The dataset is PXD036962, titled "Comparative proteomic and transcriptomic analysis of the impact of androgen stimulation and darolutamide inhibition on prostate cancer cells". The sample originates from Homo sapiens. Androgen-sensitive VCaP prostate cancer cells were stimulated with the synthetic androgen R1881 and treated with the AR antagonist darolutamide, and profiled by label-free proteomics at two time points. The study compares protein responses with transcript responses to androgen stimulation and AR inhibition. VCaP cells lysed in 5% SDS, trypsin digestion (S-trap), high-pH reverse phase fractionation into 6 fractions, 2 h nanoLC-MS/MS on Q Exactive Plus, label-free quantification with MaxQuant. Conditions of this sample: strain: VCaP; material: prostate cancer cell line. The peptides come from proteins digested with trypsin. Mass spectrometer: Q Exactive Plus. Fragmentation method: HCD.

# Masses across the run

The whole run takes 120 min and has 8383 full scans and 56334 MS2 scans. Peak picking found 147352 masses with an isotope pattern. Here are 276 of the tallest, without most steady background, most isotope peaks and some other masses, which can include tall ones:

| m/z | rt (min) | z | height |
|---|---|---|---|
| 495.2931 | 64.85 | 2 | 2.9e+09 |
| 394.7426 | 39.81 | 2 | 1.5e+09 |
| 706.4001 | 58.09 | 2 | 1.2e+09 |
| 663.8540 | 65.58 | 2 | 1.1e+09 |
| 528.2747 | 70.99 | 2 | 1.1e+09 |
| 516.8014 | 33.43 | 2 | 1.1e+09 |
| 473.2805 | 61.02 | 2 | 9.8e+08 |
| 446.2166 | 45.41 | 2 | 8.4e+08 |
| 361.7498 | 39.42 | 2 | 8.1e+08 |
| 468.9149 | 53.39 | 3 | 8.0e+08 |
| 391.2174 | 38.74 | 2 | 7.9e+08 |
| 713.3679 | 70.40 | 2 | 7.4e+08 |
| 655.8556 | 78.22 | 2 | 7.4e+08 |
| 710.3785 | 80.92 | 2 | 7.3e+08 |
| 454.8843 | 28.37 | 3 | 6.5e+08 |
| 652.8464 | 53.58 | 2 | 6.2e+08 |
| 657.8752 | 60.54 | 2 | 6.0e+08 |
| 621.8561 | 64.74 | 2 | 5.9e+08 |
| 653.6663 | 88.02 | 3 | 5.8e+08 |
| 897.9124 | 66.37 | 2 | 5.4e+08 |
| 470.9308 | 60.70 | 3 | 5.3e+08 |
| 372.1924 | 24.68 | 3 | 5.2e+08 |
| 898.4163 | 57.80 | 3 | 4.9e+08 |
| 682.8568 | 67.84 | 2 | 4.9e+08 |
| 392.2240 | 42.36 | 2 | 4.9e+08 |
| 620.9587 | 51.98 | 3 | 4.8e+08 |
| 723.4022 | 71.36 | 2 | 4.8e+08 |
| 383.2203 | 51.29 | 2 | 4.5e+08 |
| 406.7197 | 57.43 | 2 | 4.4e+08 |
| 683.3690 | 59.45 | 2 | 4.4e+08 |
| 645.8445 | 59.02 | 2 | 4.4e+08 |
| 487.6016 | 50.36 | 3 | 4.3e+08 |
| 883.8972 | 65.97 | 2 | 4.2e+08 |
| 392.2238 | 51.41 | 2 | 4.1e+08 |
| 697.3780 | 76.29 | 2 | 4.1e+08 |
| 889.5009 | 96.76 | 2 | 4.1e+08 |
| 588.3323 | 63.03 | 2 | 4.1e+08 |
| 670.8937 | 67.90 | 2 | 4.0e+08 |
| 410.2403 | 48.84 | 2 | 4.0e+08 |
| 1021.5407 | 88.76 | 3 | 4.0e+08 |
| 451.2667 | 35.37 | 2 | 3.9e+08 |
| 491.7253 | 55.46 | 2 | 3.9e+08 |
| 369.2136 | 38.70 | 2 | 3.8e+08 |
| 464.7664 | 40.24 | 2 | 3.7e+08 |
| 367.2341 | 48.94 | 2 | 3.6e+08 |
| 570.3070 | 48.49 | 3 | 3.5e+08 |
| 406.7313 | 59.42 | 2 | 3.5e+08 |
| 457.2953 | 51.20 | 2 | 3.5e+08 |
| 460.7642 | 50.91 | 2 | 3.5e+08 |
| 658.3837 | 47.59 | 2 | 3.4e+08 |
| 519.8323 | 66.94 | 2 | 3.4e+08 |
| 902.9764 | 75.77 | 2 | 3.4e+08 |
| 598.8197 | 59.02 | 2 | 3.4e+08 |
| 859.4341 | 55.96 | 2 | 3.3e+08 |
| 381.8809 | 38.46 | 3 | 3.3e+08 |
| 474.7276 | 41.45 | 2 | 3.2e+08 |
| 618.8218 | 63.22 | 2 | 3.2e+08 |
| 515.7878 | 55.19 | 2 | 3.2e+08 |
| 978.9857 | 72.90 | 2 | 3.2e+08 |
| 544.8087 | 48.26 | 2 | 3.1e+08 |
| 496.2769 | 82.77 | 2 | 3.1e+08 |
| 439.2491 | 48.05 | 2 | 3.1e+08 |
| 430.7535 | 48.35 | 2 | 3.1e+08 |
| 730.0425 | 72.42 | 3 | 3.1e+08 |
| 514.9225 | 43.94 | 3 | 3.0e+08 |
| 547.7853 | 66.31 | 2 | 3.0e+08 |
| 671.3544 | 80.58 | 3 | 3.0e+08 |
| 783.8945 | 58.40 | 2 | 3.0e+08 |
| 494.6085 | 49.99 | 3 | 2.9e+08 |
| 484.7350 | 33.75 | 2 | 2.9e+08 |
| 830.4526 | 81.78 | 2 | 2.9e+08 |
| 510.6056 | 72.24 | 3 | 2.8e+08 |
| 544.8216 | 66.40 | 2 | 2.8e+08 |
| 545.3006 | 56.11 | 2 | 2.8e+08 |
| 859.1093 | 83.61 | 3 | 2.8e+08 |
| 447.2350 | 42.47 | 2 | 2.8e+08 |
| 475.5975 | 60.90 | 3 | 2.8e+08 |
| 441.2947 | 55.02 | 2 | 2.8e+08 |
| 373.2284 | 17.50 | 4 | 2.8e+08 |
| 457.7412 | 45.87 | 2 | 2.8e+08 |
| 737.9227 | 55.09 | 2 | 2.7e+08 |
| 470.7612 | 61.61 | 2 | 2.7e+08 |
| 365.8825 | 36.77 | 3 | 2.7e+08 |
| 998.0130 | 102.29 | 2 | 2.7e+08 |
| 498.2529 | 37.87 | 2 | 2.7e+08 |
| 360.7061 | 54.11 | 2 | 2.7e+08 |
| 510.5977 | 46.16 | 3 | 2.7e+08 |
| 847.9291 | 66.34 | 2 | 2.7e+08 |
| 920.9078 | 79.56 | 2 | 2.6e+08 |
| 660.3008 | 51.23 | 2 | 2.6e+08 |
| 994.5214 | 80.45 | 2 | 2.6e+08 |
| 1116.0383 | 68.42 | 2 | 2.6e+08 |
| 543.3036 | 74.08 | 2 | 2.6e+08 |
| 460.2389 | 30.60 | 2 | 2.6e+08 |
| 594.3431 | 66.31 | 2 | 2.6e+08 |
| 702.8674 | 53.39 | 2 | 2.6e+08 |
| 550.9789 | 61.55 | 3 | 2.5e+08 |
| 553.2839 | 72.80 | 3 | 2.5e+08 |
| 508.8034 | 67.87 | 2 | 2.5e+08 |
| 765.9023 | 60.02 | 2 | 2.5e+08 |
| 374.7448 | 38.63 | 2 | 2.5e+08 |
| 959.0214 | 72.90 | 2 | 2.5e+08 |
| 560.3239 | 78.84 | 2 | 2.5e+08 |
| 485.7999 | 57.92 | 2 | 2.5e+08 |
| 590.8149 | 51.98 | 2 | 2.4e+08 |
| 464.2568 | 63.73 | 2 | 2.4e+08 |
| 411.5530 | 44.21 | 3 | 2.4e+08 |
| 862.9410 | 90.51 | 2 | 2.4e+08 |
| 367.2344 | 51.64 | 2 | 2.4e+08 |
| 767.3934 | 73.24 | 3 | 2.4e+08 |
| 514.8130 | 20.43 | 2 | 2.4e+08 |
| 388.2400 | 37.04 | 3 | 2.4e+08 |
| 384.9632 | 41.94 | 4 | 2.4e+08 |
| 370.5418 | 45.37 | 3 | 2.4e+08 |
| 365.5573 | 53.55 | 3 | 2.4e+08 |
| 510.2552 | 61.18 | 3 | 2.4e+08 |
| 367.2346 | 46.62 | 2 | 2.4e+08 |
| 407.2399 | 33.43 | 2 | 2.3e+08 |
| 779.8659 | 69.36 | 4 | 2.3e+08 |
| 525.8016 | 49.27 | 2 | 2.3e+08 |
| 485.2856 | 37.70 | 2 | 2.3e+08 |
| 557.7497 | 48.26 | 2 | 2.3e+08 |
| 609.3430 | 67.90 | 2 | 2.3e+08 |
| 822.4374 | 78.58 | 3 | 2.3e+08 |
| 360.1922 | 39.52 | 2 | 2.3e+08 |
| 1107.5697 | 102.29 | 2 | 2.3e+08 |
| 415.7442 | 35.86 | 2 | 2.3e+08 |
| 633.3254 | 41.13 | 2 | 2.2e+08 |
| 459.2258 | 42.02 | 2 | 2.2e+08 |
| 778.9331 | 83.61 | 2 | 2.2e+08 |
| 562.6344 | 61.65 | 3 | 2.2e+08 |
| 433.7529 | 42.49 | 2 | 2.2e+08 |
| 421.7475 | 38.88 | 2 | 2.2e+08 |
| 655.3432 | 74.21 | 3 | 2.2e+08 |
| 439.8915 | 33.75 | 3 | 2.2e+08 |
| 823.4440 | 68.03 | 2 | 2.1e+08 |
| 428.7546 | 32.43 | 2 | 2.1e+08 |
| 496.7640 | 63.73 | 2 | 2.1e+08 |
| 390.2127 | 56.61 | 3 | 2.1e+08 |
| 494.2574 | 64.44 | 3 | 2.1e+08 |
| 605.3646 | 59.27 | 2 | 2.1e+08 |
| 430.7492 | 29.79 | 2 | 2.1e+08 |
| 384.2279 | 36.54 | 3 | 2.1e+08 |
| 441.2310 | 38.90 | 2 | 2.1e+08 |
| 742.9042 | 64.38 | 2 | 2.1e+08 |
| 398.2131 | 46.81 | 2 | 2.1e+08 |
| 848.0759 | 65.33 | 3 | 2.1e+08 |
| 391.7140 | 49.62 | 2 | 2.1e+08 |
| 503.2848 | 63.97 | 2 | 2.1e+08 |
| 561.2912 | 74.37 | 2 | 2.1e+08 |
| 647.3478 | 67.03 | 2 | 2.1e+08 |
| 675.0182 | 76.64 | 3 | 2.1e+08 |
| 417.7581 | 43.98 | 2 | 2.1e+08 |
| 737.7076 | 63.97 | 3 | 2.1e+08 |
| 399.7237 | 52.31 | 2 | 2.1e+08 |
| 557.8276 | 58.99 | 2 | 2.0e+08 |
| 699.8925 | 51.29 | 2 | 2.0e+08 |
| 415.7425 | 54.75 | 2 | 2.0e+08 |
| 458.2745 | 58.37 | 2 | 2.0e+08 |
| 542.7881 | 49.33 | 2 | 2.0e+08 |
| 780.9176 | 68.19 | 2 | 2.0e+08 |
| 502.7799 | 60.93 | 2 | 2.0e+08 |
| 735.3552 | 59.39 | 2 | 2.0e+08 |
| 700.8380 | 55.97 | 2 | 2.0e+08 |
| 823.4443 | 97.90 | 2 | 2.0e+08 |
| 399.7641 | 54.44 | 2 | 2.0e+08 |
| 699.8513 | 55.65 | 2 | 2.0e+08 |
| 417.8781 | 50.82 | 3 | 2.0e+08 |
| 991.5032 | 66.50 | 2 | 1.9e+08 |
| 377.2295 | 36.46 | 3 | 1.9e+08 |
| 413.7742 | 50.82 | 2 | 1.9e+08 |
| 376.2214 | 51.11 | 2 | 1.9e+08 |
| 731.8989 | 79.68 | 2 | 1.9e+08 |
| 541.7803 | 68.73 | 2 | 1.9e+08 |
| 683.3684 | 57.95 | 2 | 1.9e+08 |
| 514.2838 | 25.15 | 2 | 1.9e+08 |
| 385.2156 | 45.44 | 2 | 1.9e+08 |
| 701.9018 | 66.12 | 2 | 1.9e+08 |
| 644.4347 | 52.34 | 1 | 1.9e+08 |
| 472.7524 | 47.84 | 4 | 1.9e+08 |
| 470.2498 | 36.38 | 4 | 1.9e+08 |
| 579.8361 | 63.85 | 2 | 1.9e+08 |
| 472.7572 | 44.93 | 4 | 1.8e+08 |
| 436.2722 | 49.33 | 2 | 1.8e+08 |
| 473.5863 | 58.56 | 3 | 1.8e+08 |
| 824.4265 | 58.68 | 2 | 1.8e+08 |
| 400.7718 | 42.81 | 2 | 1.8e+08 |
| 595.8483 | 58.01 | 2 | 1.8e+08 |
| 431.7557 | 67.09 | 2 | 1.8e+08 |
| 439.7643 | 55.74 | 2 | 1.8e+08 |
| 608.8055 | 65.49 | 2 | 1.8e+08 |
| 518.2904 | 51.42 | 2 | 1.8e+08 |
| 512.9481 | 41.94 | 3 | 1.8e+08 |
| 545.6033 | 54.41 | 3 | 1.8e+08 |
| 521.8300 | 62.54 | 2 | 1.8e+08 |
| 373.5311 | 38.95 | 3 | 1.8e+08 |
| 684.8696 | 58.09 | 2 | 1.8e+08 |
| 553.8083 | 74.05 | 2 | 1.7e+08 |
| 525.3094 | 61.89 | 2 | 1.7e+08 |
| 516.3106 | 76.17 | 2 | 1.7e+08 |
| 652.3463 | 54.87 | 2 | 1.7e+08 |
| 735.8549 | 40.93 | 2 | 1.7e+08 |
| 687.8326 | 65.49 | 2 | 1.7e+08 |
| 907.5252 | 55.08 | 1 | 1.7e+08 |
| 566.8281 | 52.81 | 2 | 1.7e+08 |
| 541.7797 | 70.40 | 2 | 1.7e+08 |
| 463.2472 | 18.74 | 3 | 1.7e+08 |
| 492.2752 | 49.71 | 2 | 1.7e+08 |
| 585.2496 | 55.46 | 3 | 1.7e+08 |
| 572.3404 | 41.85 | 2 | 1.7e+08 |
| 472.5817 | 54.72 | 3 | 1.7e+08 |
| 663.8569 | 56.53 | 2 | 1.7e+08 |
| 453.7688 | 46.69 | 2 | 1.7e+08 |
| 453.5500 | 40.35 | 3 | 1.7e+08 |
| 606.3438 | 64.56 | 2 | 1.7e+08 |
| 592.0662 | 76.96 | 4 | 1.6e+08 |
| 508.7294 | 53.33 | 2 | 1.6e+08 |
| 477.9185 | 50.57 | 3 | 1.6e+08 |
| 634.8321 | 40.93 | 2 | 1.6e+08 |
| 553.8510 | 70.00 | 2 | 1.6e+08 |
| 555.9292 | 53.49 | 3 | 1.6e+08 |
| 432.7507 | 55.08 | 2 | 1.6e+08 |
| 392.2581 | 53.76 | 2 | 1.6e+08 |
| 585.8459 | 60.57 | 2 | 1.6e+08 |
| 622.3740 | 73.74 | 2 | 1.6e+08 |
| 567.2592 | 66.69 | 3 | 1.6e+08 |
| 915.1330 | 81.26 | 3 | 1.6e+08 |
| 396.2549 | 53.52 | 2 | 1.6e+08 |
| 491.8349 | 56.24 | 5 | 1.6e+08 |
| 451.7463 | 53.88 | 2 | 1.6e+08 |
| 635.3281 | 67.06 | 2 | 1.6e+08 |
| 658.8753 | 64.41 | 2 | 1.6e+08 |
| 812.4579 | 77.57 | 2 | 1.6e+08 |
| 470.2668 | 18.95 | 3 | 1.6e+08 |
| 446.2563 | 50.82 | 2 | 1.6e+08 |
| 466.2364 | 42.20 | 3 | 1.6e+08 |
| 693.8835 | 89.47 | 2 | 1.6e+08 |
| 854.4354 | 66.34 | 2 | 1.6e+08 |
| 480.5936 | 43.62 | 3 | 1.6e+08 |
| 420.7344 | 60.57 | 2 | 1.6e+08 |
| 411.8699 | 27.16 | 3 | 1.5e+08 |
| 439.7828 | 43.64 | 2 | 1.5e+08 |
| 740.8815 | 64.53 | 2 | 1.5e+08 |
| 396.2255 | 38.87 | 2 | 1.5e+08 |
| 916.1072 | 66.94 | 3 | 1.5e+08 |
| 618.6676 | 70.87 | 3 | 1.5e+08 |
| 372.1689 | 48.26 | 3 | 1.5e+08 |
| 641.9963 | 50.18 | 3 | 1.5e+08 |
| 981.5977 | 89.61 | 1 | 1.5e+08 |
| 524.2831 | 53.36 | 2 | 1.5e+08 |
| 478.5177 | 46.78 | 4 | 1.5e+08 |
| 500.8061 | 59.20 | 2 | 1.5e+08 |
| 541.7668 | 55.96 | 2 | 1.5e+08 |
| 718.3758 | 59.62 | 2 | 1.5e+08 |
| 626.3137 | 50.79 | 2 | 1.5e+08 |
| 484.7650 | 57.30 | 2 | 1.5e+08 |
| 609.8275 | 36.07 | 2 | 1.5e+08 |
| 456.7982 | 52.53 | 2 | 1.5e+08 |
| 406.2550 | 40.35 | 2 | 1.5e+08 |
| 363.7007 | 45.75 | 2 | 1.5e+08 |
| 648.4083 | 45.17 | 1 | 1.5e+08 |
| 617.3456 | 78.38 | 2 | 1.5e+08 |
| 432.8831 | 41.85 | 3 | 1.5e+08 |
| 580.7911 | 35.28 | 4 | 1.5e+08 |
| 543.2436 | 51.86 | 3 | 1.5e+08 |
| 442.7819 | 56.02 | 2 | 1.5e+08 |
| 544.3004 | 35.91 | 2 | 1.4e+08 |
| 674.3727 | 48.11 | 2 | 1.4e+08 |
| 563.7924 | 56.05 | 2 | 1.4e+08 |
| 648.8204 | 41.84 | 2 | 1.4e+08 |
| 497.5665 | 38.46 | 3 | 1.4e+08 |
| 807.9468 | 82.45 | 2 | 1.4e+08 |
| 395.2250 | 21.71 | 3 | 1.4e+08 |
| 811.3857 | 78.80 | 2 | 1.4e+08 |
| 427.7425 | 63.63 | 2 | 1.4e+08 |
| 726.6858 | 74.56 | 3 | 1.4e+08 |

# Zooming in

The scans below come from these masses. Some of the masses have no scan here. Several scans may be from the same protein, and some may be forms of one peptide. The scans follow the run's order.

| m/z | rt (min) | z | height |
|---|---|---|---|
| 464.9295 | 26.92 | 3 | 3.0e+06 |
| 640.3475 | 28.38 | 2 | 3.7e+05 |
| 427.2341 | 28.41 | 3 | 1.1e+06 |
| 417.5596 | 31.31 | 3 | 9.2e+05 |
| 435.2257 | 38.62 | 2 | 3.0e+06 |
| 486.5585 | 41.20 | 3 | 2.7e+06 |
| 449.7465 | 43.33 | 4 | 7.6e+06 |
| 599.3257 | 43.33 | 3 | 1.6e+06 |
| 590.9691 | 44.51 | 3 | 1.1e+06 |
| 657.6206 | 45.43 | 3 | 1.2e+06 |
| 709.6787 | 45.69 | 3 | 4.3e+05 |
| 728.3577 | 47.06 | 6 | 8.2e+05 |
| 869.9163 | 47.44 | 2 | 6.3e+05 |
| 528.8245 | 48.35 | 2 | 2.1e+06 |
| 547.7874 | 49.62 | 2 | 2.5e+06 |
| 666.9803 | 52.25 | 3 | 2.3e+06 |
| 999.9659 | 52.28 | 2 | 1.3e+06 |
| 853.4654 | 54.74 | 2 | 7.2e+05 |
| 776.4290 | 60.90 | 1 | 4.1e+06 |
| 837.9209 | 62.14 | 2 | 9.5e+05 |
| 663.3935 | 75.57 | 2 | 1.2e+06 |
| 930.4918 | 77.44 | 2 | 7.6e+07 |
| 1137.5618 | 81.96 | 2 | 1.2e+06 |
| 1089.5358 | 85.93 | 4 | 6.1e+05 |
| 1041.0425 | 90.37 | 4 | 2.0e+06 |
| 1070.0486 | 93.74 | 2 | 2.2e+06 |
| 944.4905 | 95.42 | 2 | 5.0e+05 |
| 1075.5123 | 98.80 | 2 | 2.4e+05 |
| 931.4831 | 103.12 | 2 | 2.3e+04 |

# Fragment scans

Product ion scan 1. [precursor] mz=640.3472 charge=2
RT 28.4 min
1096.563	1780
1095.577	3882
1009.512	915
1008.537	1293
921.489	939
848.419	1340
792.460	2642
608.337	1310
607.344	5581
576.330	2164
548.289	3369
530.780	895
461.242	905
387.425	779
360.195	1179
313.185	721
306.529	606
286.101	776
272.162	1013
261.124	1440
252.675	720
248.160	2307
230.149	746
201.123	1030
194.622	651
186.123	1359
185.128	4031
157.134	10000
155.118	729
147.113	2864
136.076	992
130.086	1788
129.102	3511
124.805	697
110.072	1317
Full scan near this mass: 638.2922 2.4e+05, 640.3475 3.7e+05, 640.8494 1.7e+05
Leading candidate: ALSSEGKPYVTK
Confidence: almost certain
Peaks accounted for:
157.134,a2
607.344,y5
185.128,b2
1095.577,y10
129.102,y1-18
548.289,y10^2+
147.113,y1
792.460,y7
248.160,y2
130.086,y1-17
261.124,PY internal
186.123,GK internal
1008.537,y9
201.123,LS internal
272.162,b3
136.076,imm. Y
461.242,PYVT internal
230.149,y2-18

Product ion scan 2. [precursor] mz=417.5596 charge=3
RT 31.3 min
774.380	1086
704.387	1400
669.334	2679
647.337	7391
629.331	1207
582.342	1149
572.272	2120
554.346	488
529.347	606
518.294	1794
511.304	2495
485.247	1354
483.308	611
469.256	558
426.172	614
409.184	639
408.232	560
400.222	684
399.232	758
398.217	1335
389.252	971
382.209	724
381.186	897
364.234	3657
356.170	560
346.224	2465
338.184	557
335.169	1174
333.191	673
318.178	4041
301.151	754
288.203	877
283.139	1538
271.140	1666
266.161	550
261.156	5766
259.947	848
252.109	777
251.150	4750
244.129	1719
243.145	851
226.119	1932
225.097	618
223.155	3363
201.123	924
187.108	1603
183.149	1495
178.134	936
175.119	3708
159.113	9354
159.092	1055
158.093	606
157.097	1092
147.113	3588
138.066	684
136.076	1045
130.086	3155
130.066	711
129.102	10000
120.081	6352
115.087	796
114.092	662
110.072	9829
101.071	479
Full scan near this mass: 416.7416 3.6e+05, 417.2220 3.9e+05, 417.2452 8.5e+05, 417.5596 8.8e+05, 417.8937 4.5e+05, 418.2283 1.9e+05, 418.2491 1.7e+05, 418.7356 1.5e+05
Leading candidate: HIIFAPSSHNK
Confidence: almost certain
Peaks accounted for:
129.102,y1-18
110.072,imm. H
120.081,imm. F
261.156,y2
251.150,b2
364.234,b3
147.113,y1
223.155,a2
130.086,y1-17
669.334,y6
511.304,b4
346.224,b3-18
244.129,y2-17
485.247,y4
398.217,y3
335.169,y6^2+
582.342,b5
381.186,y3-17
243.145,y2-18
252.109,HN internal
409.184,PSSH internal
225.097,SH internal
426.172,SSHN internal
483.308,a4
554.346,a5

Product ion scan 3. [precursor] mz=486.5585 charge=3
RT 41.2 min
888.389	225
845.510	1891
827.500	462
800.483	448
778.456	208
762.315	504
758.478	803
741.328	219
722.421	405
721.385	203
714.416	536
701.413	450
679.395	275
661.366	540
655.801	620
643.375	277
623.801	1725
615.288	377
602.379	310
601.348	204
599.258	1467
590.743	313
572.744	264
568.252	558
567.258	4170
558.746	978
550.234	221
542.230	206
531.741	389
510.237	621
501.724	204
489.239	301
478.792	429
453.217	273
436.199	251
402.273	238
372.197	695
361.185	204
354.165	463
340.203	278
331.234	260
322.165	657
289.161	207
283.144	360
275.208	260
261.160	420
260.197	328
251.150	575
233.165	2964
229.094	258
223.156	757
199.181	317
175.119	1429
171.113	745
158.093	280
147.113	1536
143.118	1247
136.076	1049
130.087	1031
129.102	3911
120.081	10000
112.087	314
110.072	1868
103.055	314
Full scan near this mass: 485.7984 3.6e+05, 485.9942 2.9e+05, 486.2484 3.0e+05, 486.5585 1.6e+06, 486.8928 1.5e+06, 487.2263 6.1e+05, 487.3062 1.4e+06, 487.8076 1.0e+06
Leading candidate: FLNNFDRDM[Oxidation]NR
Confidence: almost certain
Peaks accounted for:
120.081,imm. F
567.258,y9-64^2+
233.165,a2
623.801,y10-64^2+
599.258,y9^2+
175.119,y1
372.197,y3-64
322.165,y5-64^2+
510.237,y8-64^2+
655.801,y10^2+
354.165,y5^2+
261.160,b2
112.087,imm. R-17
590.743,y9-17^2+
489.239,b4
158.093,y1-17
436.199,y3
289.161,y2
542.230,y8^2+

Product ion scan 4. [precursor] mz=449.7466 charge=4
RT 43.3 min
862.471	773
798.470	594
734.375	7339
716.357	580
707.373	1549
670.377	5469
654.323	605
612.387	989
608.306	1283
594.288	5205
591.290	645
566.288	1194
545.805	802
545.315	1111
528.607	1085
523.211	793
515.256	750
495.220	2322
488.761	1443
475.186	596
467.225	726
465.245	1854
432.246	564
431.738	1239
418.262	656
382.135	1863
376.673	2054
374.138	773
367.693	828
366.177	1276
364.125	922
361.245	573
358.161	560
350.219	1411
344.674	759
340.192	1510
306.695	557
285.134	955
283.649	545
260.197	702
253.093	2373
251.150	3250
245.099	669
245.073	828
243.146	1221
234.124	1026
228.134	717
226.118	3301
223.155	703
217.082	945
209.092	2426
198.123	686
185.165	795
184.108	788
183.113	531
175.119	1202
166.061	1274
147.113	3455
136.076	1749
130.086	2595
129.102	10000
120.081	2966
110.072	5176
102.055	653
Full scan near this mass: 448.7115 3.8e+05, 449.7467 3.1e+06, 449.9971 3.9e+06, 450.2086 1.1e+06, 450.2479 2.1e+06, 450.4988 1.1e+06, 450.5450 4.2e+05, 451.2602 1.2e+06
Leading candidate: VLHDEILNKPM[Oxidation]ETLK
Confidence: almost certain
Peaks accounted for:
129.102,y1-18
734.375,y6
670.377,y6-64
594.288,b5
110.072,imm. H
147.113,y1
130.086,y1-17
495.220,LHDE internal
382.135,HDE internal
465.245,b4
707.373,b6
488.761,y8^2+
350.219,b3
366.177,LHD internal
431.738,y7^2+
528.607,y13^3+
364.125,HDE-18 internal
367.693,y6^2+
185.165,a2
862.471,y7
374.138,PM[Oxidation]E internal
260.197,y2
102.055,imm. E
475.186,PM[Oxidation]ET internal
798.470,y7-64
361.245,y3
358.161,DEI internal

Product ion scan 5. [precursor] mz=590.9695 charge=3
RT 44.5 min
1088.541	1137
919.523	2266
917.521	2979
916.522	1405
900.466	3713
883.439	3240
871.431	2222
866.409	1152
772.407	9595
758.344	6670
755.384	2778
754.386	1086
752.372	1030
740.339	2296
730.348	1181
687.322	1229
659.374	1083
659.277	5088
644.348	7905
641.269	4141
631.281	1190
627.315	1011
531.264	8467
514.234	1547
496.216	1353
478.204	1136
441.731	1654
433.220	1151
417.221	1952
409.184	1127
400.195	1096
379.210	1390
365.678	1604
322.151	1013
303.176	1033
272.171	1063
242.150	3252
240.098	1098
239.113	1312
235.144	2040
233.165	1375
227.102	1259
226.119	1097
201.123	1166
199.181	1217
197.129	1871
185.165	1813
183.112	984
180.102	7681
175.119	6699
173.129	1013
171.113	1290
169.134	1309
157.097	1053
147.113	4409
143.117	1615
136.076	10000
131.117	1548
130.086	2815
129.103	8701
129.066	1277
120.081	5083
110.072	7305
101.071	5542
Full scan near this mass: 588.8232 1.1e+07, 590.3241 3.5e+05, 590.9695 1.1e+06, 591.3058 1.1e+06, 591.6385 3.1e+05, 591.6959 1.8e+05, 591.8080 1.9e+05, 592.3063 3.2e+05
Leading candidate: PSHSSYVLQQLNNQR
Confidence: almost certain
Peaks accounted for:
136.076,imm. Y
772.407,y6
531.264,y4
644.348,y5
110.072,imm. H
175.119,y1
758.344,b7
101.071,imm. Q
659.277,b6
641.269,b6-18
900.466,y7
242.150,LQ internal
883.439,y7-17
755.384,y6-17
740.339,b7-18
871.431,b8
417.221,y3
514.234,y4-17
496.216,b5
631.281,a6
730.348,a7
478.204,b5-18
409.184,b4
400.195,y3-17
157.097,a2
303.176,y2
322.151,b3

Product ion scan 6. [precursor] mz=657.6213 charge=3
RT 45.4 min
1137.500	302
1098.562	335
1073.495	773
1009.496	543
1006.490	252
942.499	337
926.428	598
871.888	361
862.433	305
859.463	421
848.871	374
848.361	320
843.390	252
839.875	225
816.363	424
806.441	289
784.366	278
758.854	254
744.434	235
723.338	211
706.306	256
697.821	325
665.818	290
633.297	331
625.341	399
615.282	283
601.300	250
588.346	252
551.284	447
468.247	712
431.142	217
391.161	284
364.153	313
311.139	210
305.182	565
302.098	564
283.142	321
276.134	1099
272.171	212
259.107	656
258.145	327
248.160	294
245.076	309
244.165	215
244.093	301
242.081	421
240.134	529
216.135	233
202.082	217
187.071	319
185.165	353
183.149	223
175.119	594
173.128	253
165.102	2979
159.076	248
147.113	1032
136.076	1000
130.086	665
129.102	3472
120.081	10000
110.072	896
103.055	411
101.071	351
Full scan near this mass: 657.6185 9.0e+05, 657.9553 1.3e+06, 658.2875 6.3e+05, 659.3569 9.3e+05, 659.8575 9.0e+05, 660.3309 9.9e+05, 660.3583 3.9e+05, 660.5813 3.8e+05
Leading candidate: FQDADEKFM[Oxidation]EVM[Oxidation]YGTK
Confidence: almost certain
Peaks accounted for:
120.081,imm. F
129.102,y1-18
276.134,b2
147.113,y1
136.076,imm. Y
1073.495,y9-64
468.247,y4
130.086,y1-17
259.107,b2-17
926.428,y8-64
305.182,y3
302.098,DAD internal
240.134,EK-18 internal
551.284,y5-64
816.363,b7-18
101.071,imm. Q
633.297,y10^2+
258.145,EK internal
697.821,y11^2+
848.361,y14^2+
187.071,DA internal
245.076,DE internal
1137.500,y9
244.093,QD internal
248.160,y2
665.818,y11-64^2+
391.161,b3
615.282,y5
843.390,y7
601.300,y10-64^2+
159.076,GT internal
431.142,DADE internal

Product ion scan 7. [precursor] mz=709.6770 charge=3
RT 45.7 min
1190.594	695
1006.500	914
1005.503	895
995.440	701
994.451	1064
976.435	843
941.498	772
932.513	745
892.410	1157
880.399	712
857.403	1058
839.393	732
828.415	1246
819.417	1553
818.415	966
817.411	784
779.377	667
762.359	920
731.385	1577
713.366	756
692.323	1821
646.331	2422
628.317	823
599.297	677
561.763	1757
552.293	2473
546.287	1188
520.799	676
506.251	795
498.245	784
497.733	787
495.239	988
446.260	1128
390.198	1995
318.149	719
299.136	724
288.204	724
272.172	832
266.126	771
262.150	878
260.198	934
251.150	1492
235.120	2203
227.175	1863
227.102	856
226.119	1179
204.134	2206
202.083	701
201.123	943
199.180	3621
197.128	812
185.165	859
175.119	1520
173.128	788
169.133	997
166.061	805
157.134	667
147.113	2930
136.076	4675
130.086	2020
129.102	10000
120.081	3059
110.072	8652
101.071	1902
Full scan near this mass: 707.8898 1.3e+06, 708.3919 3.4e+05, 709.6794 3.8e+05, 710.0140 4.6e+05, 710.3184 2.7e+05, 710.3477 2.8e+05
Leading candidate: KDSYYSIHQIAQM[Oxidation]GVGEGK
Confidence: almost certain
Peaks accounted for:
129.102,y1-18
110.072,imm. H
136.076,imm. Y
147.113,y1
204.134,y2
130.086,y1-17
390.198,y4
101.071,imm. Q
561.763,b9^2+
828.415,y9-64
546.287,y6
226.119,b2-18
892.410,y9
857.403,b7
1006.500,y10 M+1
1005.503,y10
227.102,b2-17
497.733,b8^2+
941.498,y10-64
839.393,b7-18

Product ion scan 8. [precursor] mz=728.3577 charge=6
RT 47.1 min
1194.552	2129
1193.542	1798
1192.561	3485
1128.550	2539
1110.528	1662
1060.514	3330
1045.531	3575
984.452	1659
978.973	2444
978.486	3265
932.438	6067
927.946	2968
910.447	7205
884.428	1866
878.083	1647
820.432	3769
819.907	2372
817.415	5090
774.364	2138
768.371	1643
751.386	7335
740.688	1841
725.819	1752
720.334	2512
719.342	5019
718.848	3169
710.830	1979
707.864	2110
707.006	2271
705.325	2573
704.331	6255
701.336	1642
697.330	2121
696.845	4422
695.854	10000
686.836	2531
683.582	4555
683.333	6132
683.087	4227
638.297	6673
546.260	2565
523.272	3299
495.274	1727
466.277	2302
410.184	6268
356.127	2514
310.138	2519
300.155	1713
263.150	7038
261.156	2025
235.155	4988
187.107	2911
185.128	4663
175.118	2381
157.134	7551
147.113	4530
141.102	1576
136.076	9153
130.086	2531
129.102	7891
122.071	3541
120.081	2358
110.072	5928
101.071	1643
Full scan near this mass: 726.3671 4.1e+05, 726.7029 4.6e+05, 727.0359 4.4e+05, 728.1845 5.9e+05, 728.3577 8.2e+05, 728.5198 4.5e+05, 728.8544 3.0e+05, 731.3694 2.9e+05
Leading candidate: LADVM[Oxidation]AQTHIENHSAPPDVTTYTSEHSIQVERPQGSTGSR via the M+2 peak
Confidence: more likely than not
Next best: LADVM[Oxidation]AQTHIEN[Deamidated]HSAPPDVTTYTSEHSIQVERPQGSTGSR via the M+1 peak (less likely)
Deamidation and a 13C precursor both add about 1 Da.
Fragments explained for the first candidate:
136.076,imm. Y
157.134,a2
751.386,y14^2+
910.447,y25^3+
110.072,imm. H
185.128,b2
978.486,y18^2+
927.946,y17^2+
546.260,b5
310.138,PPD internal
175.118,y1
819.907,y15^2+
707.006,y19^3+
774.364,y21^3+
697.330,y38^6+
707.864,y13^2+
884.428,y16^2+
740.688,y20^3+
300.155,b3
1110.528,y20^2+
878.083,y24^3+
101.071,imm. Q

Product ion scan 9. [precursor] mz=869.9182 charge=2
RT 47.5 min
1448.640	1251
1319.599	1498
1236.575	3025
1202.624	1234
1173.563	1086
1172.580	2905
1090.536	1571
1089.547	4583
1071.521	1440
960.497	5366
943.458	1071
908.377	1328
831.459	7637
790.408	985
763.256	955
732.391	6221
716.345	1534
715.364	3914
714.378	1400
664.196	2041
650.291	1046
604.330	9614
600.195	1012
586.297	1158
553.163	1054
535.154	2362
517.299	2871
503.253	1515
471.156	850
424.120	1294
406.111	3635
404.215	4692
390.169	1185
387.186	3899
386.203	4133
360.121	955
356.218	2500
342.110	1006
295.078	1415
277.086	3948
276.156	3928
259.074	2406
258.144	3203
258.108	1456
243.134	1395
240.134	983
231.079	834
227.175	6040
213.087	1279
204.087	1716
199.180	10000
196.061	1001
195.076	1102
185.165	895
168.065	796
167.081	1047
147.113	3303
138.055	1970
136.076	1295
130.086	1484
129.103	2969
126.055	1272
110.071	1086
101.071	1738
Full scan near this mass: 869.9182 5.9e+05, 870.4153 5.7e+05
Leading candidate: LLEM[Oxidation]M[Oxidation]EEVQSLQEK
Confidence: almost certain
Peaks accounted for:
199.180,a2
604.330,y5
831.459,y7
732.391,y6
227.175,b2
960.497,y8
404.215,y3
1089.547,y9
386.203,y3-18
277.086,EM[Oxidation] internal
276.156,y2
715.364,y6-17
387.186,y3-17
406.111,EM[Oxidation]M[Oxidation]-18 internal
147.113,y1
258.144,y2-18
1236.575,y10
129.103,y1-18
1172.580,y10-64
517.299,y4
356.218,b3
259.074,EM[Oxidation]-18 internal
101.071,imm. Q
503.253,b4
130.086,y1-17
258.108,QE internal
295.078,M[Oxidation]M[Oxidation] internal
714.378,y6-18
243.134,LE internal
908.377,b7
424.120,EM[Oxidation]M[Oxidation] internal
390.169,LEM[Oxidation] internal
553.163,EM[Oxidation]M[Oxidation]E internal
650.291,b5

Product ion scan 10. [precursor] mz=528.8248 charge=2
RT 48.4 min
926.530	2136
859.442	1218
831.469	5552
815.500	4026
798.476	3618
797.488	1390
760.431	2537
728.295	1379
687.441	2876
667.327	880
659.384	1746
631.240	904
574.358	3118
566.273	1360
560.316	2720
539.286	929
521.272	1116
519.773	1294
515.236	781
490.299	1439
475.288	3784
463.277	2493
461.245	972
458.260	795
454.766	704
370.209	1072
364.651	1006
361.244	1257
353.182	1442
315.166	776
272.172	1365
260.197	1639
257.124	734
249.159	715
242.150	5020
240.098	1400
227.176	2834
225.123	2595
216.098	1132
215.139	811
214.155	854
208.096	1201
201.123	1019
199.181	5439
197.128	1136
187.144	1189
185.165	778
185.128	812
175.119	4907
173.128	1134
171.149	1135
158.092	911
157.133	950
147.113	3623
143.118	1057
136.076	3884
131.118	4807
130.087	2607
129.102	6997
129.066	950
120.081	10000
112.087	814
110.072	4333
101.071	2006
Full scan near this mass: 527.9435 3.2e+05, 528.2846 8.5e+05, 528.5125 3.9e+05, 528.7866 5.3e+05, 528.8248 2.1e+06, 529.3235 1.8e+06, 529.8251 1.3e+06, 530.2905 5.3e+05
Leading candidate: IQQLVNTLK
Confidence: almost certain
Peaks accounted for:
129.102,y1-18
242.150,b2
815.500,y7
475.288,y4
147.113,y1
798.476,y7-17
574.358,y5
687.441,y6
130.087,y1-17
225.123,b2-17
463.277,y8-18^2+
926.530,y8-17
101.071,imm. Q
260.197,y2
353.182,b3-17
797.488,y7-18
361.244,y3
370.209,b3
214.155,a2
458.260,y4-17
315.166,VNT internal

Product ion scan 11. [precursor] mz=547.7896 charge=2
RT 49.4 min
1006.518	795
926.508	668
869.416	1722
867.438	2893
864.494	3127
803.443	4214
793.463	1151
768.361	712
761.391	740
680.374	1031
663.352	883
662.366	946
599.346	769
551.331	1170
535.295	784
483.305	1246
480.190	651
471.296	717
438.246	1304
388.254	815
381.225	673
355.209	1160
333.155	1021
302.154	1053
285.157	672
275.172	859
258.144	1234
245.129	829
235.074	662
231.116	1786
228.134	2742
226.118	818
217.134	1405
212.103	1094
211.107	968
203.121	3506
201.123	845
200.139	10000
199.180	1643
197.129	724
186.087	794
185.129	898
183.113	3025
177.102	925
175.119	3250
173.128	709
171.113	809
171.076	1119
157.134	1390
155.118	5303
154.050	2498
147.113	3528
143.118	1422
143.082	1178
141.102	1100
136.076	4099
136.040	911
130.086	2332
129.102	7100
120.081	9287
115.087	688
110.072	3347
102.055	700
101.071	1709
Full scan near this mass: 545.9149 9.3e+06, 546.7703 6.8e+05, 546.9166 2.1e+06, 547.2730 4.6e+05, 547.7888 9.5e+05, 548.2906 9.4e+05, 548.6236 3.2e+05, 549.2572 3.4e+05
Leading candidate: NLGFQM[Oxidation]LQK
Confidence: almost certain
Peaks accounted for:
200.139,a2
120.081,imm. F
129.102,y1-18
803.443,y7-64
147.113,y1
867.438,y7
228.134,b2
130.086,y1-17
101.071,imm. Q
258.144,y2-17
333.155,GFQ internal
211.107,b2-17
663.352,y5
275.172,y2
388.254,y3
535.295,y4
471.296,y4-64
285.157,b3
480.190,GFQM[Oxidation] internal

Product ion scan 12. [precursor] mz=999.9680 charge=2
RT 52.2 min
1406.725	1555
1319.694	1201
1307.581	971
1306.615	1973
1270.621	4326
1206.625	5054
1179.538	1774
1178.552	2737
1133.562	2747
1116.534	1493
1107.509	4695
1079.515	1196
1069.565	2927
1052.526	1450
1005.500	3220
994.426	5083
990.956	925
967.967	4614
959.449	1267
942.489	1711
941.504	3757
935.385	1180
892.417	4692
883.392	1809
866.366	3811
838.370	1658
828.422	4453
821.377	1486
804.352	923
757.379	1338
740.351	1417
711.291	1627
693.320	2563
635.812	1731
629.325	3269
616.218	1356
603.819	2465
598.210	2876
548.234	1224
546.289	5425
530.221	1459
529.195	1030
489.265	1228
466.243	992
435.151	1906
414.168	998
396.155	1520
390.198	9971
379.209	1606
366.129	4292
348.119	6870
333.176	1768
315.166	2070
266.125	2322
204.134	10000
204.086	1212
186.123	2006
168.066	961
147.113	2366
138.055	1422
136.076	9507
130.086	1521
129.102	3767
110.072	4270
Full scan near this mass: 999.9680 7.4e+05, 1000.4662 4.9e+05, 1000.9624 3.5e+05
Against scan 7, this peptide measures about 128.09 Da lighter. Recurring here: that scan's y1, y2, y4, y6, y9 and y10.
Leading candidate: DSYYSIHQIAQM[Oxidation]GVGEGK
Confidence: almost certain
Peaks accounted for:
204.134,y2
390.198,y4
136.076,imm. Y
348.119,b3-18
546.289,y6
994.426,b8
1206.625,y12-64
1107.509,b9
892.417,y9
967.967,prec-64^2+
828.422,y9-64
1270.621,y12
366.129,b3
110.072,imm. H
866.366,b7
129.102,y1-18
941.504,y10-64
629.325,y7-64
1005.500,y10
1069.565,y11-64
598.210,b5-18
1133.562,y11
1178.552,b10
693.320,y7
147.113,y1
266.125,HQ internal
315.166,y3-18
186.123,y2-18
1306.615,b11
333.176,y3
635.812,y12^2+
838.370,a7
711.291,b6-18
379.209,IHQ internal
130.086,y1-17
396.155,SYY-18 internal
1116.534,y11-17
821.377,y8
616.218,b5
757.379,y8-64
489.265,y5
1079.515,a9
529.195,b4
414.168,SYY internal
466.243,SIHQ internal
990.956,prec-18^2+
804.352,y8-17

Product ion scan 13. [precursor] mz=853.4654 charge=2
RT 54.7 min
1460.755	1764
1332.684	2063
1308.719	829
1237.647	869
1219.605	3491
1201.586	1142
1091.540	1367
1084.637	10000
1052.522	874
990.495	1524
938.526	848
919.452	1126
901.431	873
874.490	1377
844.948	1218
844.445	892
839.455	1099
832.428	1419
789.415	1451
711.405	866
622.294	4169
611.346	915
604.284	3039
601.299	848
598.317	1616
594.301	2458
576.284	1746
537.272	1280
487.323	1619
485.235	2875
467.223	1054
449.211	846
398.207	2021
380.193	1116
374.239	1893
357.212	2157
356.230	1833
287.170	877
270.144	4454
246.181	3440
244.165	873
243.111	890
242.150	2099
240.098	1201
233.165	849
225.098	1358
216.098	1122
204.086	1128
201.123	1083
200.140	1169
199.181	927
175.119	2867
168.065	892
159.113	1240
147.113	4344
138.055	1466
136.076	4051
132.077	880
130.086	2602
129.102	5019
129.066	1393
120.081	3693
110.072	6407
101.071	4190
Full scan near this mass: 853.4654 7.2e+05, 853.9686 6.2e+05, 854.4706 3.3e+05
Leading candidate: [Formyl]-LQQSHPLSATQIQVK
Confidence: highly likely
Peaks accounted for:
1084.637,y10
110.072,imm. H
129.102,y1-18
270.144,b2
147.113,y1
101.071,imm. Q
622.294,b5
1219.605,b11
246.181,y2
604.284,b5-18
485.235,b4
130.086,y1-17
594.301,a5
357.212,y3-17
242.150,a2
1332.684,b12
398.207,b3
374.239,y3
356.230,y3-18
1460.755,b13
487.323,y4
598.317,PLSATQ internal
990.495,b9
832.428,b7
874.490,y8
1091.540,b10
225.098,SH internal
537.272,b10-18^2+
844.948,prec-17^2+
1201.586,b11-18
919.452,b8
216.098,QS internal
380.193,b3-18
201.123,LS internal
467.223,b4-18
611.346,y11^2+
844.445,prec-18^2+
601.299,b11-18^2+
1308.719,y12

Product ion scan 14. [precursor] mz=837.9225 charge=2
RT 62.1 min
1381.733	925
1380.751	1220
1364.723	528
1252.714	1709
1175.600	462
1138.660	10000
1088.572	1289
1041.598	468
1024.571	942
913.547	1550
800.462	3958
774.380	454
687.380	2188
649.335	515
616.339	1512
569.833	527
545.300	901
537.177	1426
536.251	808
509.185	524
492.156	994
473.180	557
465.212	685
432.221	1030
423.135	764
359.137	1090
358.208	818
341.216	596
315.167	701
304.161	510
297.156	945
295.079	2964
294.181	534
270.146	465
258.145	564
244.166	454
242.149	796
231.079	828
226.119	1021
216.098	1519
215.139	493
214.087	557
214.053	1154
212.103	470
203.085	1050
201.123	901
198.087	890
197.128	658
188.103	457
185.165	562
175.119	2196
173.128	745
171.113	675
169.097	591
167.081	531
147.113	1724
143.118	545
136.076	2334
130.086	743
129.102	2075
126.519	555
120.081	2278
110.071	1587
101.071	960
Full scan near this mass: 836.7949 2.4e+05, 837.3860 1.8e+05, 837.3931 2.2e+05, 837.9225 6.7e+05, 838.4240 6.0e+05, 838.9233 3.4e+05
Leading candidate: M[Oxidation]M[Oxidation]QNPQILAALQER
Confidence: almost certain
Peaks accounted for:
1138.660,y10
800.462,y7
295.079,b2
175.119,y1
687.380,y6
1252.714,y11
913.547,y8
616.339,y5
537.177,b4
1380.751,y12
359.137,b3-64
432.221,y3
226.119,PQ internal
101.071,imm. Q
1024.571,y9-17
545.300,y4
231.079,b2-64
242.149,QI internal
423.135,b3
473.180,b4-64
569.833,y10^2+
509.185,a4
304.161,y2
212.103,NP internal
1041.598,y9

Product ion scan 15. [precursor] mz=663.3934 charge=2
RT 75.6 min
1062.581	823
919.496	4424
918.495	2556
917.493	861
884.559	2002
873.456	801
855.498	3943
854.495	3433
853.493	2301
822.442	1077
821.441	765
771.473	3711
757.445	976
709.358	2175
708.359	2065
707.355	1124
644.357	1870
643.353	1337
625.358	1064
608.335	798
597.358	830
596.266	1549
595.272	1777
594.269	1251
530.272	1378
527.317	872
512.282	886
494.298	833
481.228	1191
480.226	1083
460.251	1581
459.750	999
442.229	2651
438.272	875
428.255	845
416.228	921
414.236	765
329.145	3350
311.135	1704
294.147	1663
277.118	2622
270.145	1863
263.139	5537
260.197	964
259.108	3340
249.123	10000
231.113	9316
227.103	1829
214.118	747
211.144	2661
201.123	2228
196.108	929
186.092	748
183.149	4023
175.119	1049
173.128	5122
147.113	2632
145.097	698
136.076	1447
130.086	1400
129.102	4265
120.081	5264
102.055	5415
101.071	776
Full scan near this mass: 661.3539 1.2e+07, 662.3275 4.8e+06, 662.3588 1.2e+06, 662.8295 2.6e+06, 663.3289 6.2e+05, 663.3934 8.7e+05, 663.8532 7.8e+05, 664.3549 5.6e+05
Leading candidate: [Formyl]-GKDLIGVQNLLK
Confidence: more likely than not
Next best: GK[Formyl]DLIGVQNLLK (less likely)
Same sequence; the site is what is uncertain.
Fragments explained for the first candidate:
129.102,y1-18
771.473,y7
329.145,b3
442.229,b4
147.113,y1
884.559,y8
311.135,b3-18
130.086,y1-17
822.442,b8-17
260.197,y2
196.108,b2-18
101.071,imm. Q
414.236,a4
214.118,b2

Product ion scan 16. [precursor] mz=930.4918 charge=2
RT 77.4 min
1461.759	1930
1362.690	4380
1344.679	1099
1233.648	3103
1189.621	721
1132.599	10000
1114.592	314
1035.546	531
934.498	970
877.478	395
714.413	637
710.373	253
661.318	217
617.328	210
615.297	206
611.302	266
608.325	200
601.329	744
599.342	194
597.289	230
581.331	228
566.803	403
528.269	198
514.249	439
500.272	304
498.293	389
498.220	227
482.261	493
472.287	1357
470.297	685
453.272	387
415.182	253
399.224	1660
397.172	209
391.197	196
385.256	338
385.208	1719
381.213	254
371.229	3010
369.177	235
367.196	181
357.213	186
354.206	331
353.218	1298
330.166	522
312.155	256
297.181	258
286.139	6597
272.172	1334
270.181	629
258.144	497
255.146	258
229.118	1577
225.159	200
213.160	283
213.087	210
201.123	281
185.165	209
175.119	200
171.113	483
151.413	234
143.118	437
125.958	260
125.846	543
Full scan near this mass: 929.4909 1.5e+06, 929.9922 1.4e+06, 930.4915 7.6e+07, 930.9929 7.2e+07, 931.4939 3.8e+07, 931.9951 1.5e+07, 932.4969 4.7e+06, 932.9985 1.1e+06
Leading candidate: LDGLVETPTGYIESLPR
Confidence: almost certain
Peaks accounted for:
1132.599,y10
286.139,b3
1362.690,y12
1233.648,y11
371.229,a4
1461.759,y13
385.208,DGLV internal
399.224,b4
229.118,b2
472.287,y4
272.172,y2
1344.679,y12-18
934.498,y8
601.329,y5
470.297,a5
714.413,y6
270.181,GLV internal
1035.546,y9
330.166,VET internal
258.144,a3
171.113,GL internal
143.118,GL-28 internal
566.803,y10^2+
877.478,y7
498.293,b5
385.256,y3
1114.592,y10-18
213.160,LV internal
201.123,a2
255.146,y2-17
312.155,VET-18 internal
381.213,b4-18
710.373,b7-18
661.318,PTGYIE internal
617.328,y11^2+
185.165,LV-28 internal
175.119,y1
608.325,y11-18^2+

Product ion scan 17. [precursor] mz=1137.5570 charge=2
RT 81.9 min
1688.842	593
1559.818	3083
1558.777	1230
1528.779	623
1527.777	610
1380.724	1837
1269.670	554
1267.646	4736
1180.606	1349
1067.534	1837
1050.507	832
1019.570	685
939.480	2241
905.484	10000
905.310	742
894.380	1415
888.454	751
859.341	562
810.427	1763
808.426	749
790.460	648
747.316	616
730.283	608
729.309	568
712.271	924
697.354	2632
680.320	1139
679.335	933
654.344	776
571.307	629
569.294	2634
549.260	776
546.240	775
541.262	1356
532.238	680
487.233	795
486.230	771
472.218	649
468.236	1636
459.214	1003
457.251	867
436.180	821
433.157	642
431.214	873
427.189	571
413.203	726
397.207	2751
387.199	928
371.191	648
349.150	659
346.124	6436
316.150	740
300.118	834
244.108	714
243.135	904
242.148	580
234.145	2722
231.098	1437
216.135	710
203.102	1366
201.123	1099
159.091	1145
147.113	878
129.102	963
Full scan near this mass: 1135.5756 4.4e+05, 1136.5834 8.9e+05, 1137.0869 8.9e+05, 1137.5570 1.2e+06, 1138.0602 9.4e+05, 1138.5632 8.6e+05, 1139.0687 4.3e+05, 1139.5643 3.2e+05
Leading candidate: TEDLSSNFLSLQEIQTAYSK
Confidence: almost certain
Peaks accounted for:
346.124,b3
1267.646,y11
397.207,y3
234.145,y2
569.294,y5
697.354,y6
939.480,y8
1067.534,y9
1380.724,y12
810.427,y7
468.236,y4
231.098,b2
894.380,b8
203.102,a2
1180.606,y10
680.320,y6-17
201.123,LS internal
459.214,b4
129.102,y1-18
679.335,y6-18
243.135,EI internal
147.113,y1
431.214,a4
1050.507,y9-17
436.180,SSNF internal
546.240,b5
316.150,DLS internal
216.135,y2-18
349.150,SNF internal
371.191,LQE internal
1528.779,y13 M+1
747.316,b7
1527.777,y13
730.283,b7-17
242.148,LQ internal
729.309,b7-18

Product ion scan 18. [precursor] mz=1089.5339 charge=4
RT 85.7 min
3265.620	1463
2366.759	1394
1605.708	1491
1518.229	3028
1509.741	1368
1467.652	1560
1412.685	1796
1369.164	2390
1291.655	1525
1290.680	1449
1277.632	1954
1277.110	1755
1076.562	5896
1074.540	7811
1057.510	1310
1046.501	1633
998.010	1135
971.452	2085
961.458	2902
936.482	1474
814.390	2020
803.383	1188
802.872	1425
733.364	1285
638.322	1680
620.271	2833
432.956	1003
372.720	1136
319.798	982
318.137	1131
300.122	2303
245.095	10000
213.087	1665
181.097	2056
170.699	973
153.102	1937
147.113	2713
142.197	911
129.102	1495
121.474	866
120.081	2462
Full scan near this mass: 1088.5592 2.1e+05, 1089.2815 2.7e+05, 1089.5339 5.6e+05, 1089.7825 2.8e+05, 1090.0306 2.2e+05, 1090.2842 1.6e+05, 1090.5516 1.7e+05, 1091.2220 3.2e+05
Leading candidate: KELENAEFIPM[Oxidation]PDSPSPLSAAFSESEKDTLPYEELQGLK via the M+2 peak
Confidence: about even
Peaks accounted for:
1074.540,b9
1076.562,y9
1518.229,y28^2+
961.458,b8
147.113,y1
120.081,imm. F
814.390,b7
129.102,y1-18
1290.680,y11
1057.510,b9-17

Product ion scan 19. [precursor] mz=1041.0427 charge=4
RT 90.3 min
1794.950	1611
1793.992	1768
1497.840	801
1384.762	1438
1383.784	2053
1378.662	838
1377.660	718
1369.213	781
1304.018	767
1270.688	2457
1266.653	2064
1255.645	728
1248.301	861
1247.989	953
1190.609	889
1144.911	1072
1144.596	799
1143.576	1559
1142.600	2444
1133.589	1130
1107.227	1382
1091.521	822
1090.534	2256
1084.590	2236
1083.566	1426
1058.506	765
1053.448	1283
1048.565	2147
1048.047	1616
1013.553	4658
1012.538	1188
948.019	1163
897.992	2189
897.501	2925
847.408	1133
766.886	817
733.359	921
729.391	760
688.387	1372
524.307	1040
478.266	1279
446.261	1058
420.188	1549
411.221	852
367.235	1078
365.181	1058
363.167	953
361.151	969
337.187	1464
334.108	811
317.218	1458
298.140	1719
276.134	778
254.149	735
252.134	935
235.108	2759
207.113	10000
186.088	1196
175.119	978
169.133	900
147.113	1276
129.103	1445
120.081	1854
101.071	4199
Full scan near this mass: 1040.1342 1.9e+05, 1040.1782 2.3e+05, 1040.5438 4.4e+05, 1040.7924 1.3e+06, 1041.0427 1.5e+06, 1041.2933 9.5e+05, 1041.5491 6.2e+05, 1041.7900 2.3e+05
Leading candidate: unknown

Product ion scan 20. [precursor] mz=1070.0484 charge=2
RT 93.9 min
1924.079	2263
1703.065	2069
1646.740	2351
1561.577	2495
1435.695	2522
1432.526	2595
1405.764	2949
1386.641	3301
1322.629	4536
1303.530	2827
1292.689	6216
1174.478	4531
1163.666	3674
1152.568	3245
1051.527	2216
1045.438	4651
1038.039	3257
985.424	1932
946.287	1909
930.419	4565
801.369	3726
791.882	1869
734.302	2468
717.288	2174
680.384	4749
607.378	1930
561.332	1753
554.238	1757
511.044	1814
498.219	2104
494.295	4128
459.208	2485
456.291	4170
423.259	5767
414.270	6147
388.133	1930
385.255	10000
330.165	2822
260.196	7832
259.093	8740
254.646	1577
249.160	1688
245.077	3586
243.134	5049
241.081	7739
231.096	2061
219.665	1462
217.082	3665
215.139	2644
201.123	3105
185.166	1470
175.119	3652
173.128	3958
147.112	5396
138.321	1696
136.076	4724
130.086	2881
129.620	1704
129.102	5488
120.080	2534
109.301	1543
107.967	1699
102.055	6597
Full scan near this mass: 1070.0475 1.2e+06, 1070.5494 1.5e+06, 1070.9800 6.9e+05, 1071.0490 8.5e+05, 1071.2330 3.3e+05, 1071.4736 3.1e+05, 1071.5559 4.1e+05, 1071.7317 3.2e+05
Leading candidate: TDLEM[Oxidation]QIEGLKEELAYLK
Confidence: almost certain
Peaks accounted for:
260.196,y2
102.055,imm. E
423.259,y3
129.102,y1-18
147.112,y1
136.076,imm. Y
494.295,y4
1163.666,y10
217.082,b2
1386.641,b12-17
130.086,y1-17
330.165,b3
459.208,b4
734.302,b6
607.378,y5

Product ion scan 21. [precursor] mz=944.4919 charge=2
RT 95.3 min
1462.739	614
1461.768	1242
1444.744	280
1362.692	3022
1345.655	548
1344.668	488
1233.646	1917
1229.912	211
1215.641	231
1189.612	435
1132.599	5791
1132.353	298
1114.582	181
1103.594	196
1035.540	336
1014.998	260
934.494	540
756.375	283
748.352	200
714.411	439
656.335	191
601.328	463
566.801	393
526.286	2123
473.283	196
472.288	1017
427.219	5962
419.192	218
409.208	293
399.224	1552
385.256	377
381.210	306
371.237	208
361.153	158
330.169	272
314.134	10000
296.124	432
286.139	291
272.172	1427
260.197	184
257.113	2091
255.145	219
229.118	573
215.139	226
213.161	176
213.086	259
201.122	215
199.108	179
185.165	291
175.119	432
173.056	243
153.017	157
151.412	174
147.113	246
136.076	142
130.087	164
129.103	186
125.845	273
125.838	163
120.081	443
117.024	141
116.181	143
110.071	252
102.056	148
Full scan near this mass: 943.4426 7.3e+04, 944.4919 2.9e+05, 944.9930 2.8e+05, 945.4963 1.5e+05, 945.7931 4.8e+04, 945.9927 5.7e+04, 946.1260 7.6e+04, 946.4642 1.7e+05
Against scan 16, this peptide measures about 28.00 Da heavier. The peaks in common include that scan's y6, y8, y9, y10, y10^2+, y11, y12 and y13. Shifted by that mass: scan 16's b2 to 257.113, b3 to 314.134, b4 to 427.219, b5 to 526.286.
Leading candidate: [Formyl]-LDGLVETPTGYIESLPR
Confidence: highly likely
Peaks accounted for:
314.134,b3
427.219,b4
1132.599,y10
1362.692,y12
526.286,b5
257.113,b2
1233.646,y11
399.224,a4
272.172,y2
1461.768,y13
472.288,y4
229.118,a2
1345.655,y12-17
934.494,y8
1344.668,y12-18
601.328,y5
714.411,y6
175.119,y1
296.124,b3-18
566.801,y10^2+
385.256,y3
1035.540,y9
409.208,b4-18
286.139,a3
185.165,LV-28 internal
756.375,b7
1444.744,y13-17
173.056,DG internal
1215.641,y11-18
255.145,y2-17
419.192,PTGY internal
201.122,SL internal
1114.582,y10-18
199.108,TP internal
213.161,LV internal
102.056,imm. E
136.076,imm. Y

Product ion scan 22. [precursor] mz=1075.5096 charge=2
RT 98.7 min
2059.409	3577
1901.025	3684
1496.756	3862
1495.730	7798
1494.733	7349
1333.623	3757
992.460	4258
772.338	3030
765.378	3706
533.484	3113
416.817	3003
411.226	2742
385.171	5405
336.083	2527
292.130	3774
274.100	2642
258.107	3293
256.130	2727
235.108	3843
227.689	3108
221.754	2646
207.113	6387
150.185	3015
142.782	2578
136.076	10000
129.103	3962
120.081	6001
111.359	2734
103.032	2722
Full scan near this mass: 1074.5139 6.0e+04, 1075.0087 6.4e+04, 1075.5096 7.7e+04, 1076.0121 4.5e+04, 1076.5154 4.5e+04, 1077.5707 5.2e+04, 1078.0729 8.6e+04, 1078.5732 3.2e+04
Leading candidate: YAGESFPGIYDAIFDIENK via the M+1 peak
Confidence: about even
Peaks accounted for:
136.076,imm. Y
1495.730,y13 M+1
1494.733,y13
207.113,a2
120.081,imm. F
129.103,y1-18
235.108,b2
292.130,b3
765.378,y6
258.107,AGE internal

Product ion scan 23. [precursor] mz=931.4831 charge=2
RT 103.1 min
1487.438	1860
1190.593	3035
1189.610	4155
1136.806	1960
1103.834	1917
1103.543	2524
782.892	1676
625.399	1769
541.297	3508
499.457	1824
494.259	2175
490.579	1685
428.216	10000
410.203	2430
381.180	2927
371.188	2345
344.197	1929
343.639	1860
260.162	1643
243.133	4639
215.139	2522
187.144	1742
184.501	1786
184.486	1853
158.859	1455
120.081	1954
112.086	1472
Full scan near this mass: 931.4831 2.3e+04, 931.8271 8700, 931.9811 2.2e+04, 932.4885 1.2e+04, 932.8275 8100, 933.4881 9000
Leading candidate: [Formyl]-TLQGLEIELQSQLSM[Oxidation]K
Confidence: less likely
Peaks accounted for:
428.216,b4
243.133,b2
541.297,b5
381.180,y3
215.139,a2
410.203,b4-18
371.188,b3
494.259,y4

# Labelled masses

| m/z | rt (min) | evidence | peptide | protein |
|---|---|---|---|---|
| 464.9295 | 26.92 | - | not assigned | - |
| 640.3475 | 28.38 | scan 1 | ALSSEGKPYVTK | SPTAN1 |
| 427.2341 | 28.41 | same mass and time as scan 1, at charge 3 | ALSSEGKPYVTK | SPTAN1 |
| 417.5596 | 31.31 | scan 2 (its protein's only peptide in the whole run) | HIIFAPSSHNK | NAALAD2 (rests on one peptide) |
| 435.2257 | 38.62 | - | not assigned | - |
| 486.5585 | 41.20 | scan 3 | FLNNFDRDM[Oxidation]NR | GBE1 |
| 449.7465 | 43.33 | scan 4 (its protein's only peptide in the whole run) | VLHDEILNKPM[Oxidation]ETLK | SLC35A3 (rests on one peptide) |
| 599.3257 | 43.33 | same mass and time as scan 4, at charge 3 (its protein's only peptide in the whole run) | VLHDEILNKPM[Oxidation]ETLK | SLC35A3 (rests on one peptide) |
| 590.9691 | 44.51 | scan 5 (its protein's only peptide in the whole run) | PSHSSYVLQQLNNQR | ZBTB1 (rests on one peptide) |
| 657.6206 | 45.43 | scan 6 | FQDADEKFM[Oxidation]EVM[Oxidation]YGTK | ECE1 |
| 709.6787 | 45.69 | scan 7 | KDSYYSIHQIAQM[Oxidation]GVGEGK | ATG4B |
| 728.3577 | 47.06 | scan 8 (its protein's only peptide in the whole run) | LADVM[Oxidation]AQTHIENHSAPPDVTTYTSEHSIQVERPQGSTGSR via the M+2 peak (uncertain) | DIP2C (rests on one peptide) |
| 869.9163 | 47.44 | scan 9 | LLEM[Oxidation]M[Oxidation]EEVQSLQEK | MTMR12 |
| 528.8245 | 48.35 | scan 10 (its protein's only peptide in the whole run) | IQQLVNTLK | DIP2C (rests on one peptide) |
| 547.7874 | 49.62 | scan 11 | NLGFQM[Oxidation]LQK | SUGP2 |
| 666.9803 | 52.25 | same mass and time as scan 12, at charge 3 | DSYYSIHQIAQM[Oxidation]GVGEGK | ATG4B |
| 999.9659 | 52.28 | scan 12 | DSYYSIHQIAQM[Oxidation]GVGEGK | ATG4B |
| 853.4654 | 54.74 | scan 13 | [Formyl]-LQQSHPLSATQIQVK | SPTAN1 |
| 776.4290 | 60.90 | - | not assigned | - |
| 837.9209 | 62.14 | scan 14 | M[Oxidation]M[Oxidation]QNPQILAALQER | NAP1L1 |
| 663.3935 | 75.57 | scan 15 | [Formyl]-GKDLIGVQNLLK (site uncertain) | SPTAN1 |
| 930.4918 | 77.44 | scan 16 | LDGLVETPTGYIESLPR | NAP1L1 |
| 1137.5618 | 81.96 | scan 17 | TEDLSSNFLSLQEIQTAYSK | MTMR12 |
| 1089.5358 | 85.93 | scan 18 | KELENAEFIPM[Oxidation]PDSPSPLSAAFSESEKDTLPYEELQGLK via the M+2 peak (uncertain) | NEK9, if the peptide is right |
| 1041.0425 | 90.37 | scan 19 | not assigned | - |
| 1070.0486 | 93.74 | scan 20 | TDLEM[Oxidation]QIEGLKEELAYLK | KRT19 (or a close relative) |
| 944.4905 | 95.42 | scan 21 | [Formyl]-LDGLVETPTGYIESLPR | NAP1L1 |
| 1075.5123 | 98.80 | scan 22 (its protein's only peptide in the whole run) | YAGESFPGIYDAIFDIENK via the M+1 peak (uncertain) | NAALAD2, if the peptide is right (rests on one peptide) |
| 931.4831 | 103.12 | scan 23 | [Formyl]-TLQGLEIELQSQLSM[Oxidation]K (only a guess) | KRT19 (or a close relative), if the peptide is right |

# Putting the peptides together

- Scans 1, 13 and 15: 3 peptides of Spectrin alpha chain, non-erythrocytic 1 (SPTAN1, Q13813). These scans cover residues 321-335, 813-824 and 2415-2426 of its 2472 residues.
- Scans 7 and 12: 2 peptides of Cysteine protease ATG4B (ATG4B, Q9Y4P1). These scans cover residues 119-137 of its 393 residues.
- Scans 8 and 10: 2 peptides of Disco-interacting protein 2 homolog C (DIP2C, Q9Y2E4). These scans cover residues 192-231 and 258-266 of its 1556 residues.
- Scans 9 and 17: 2 peptides of Myotubularin-related protein 12 (MTMR12, Q9C0I1). These scans cover residues 314-333 and 664-677 of its 747 residues.
- Scans 14, 16 and 21: 2 peptides of Nucleosome assembly protein 1-like 1 (NAP1L1, P55209). These scans cover residues 42-72 of its 391 residues.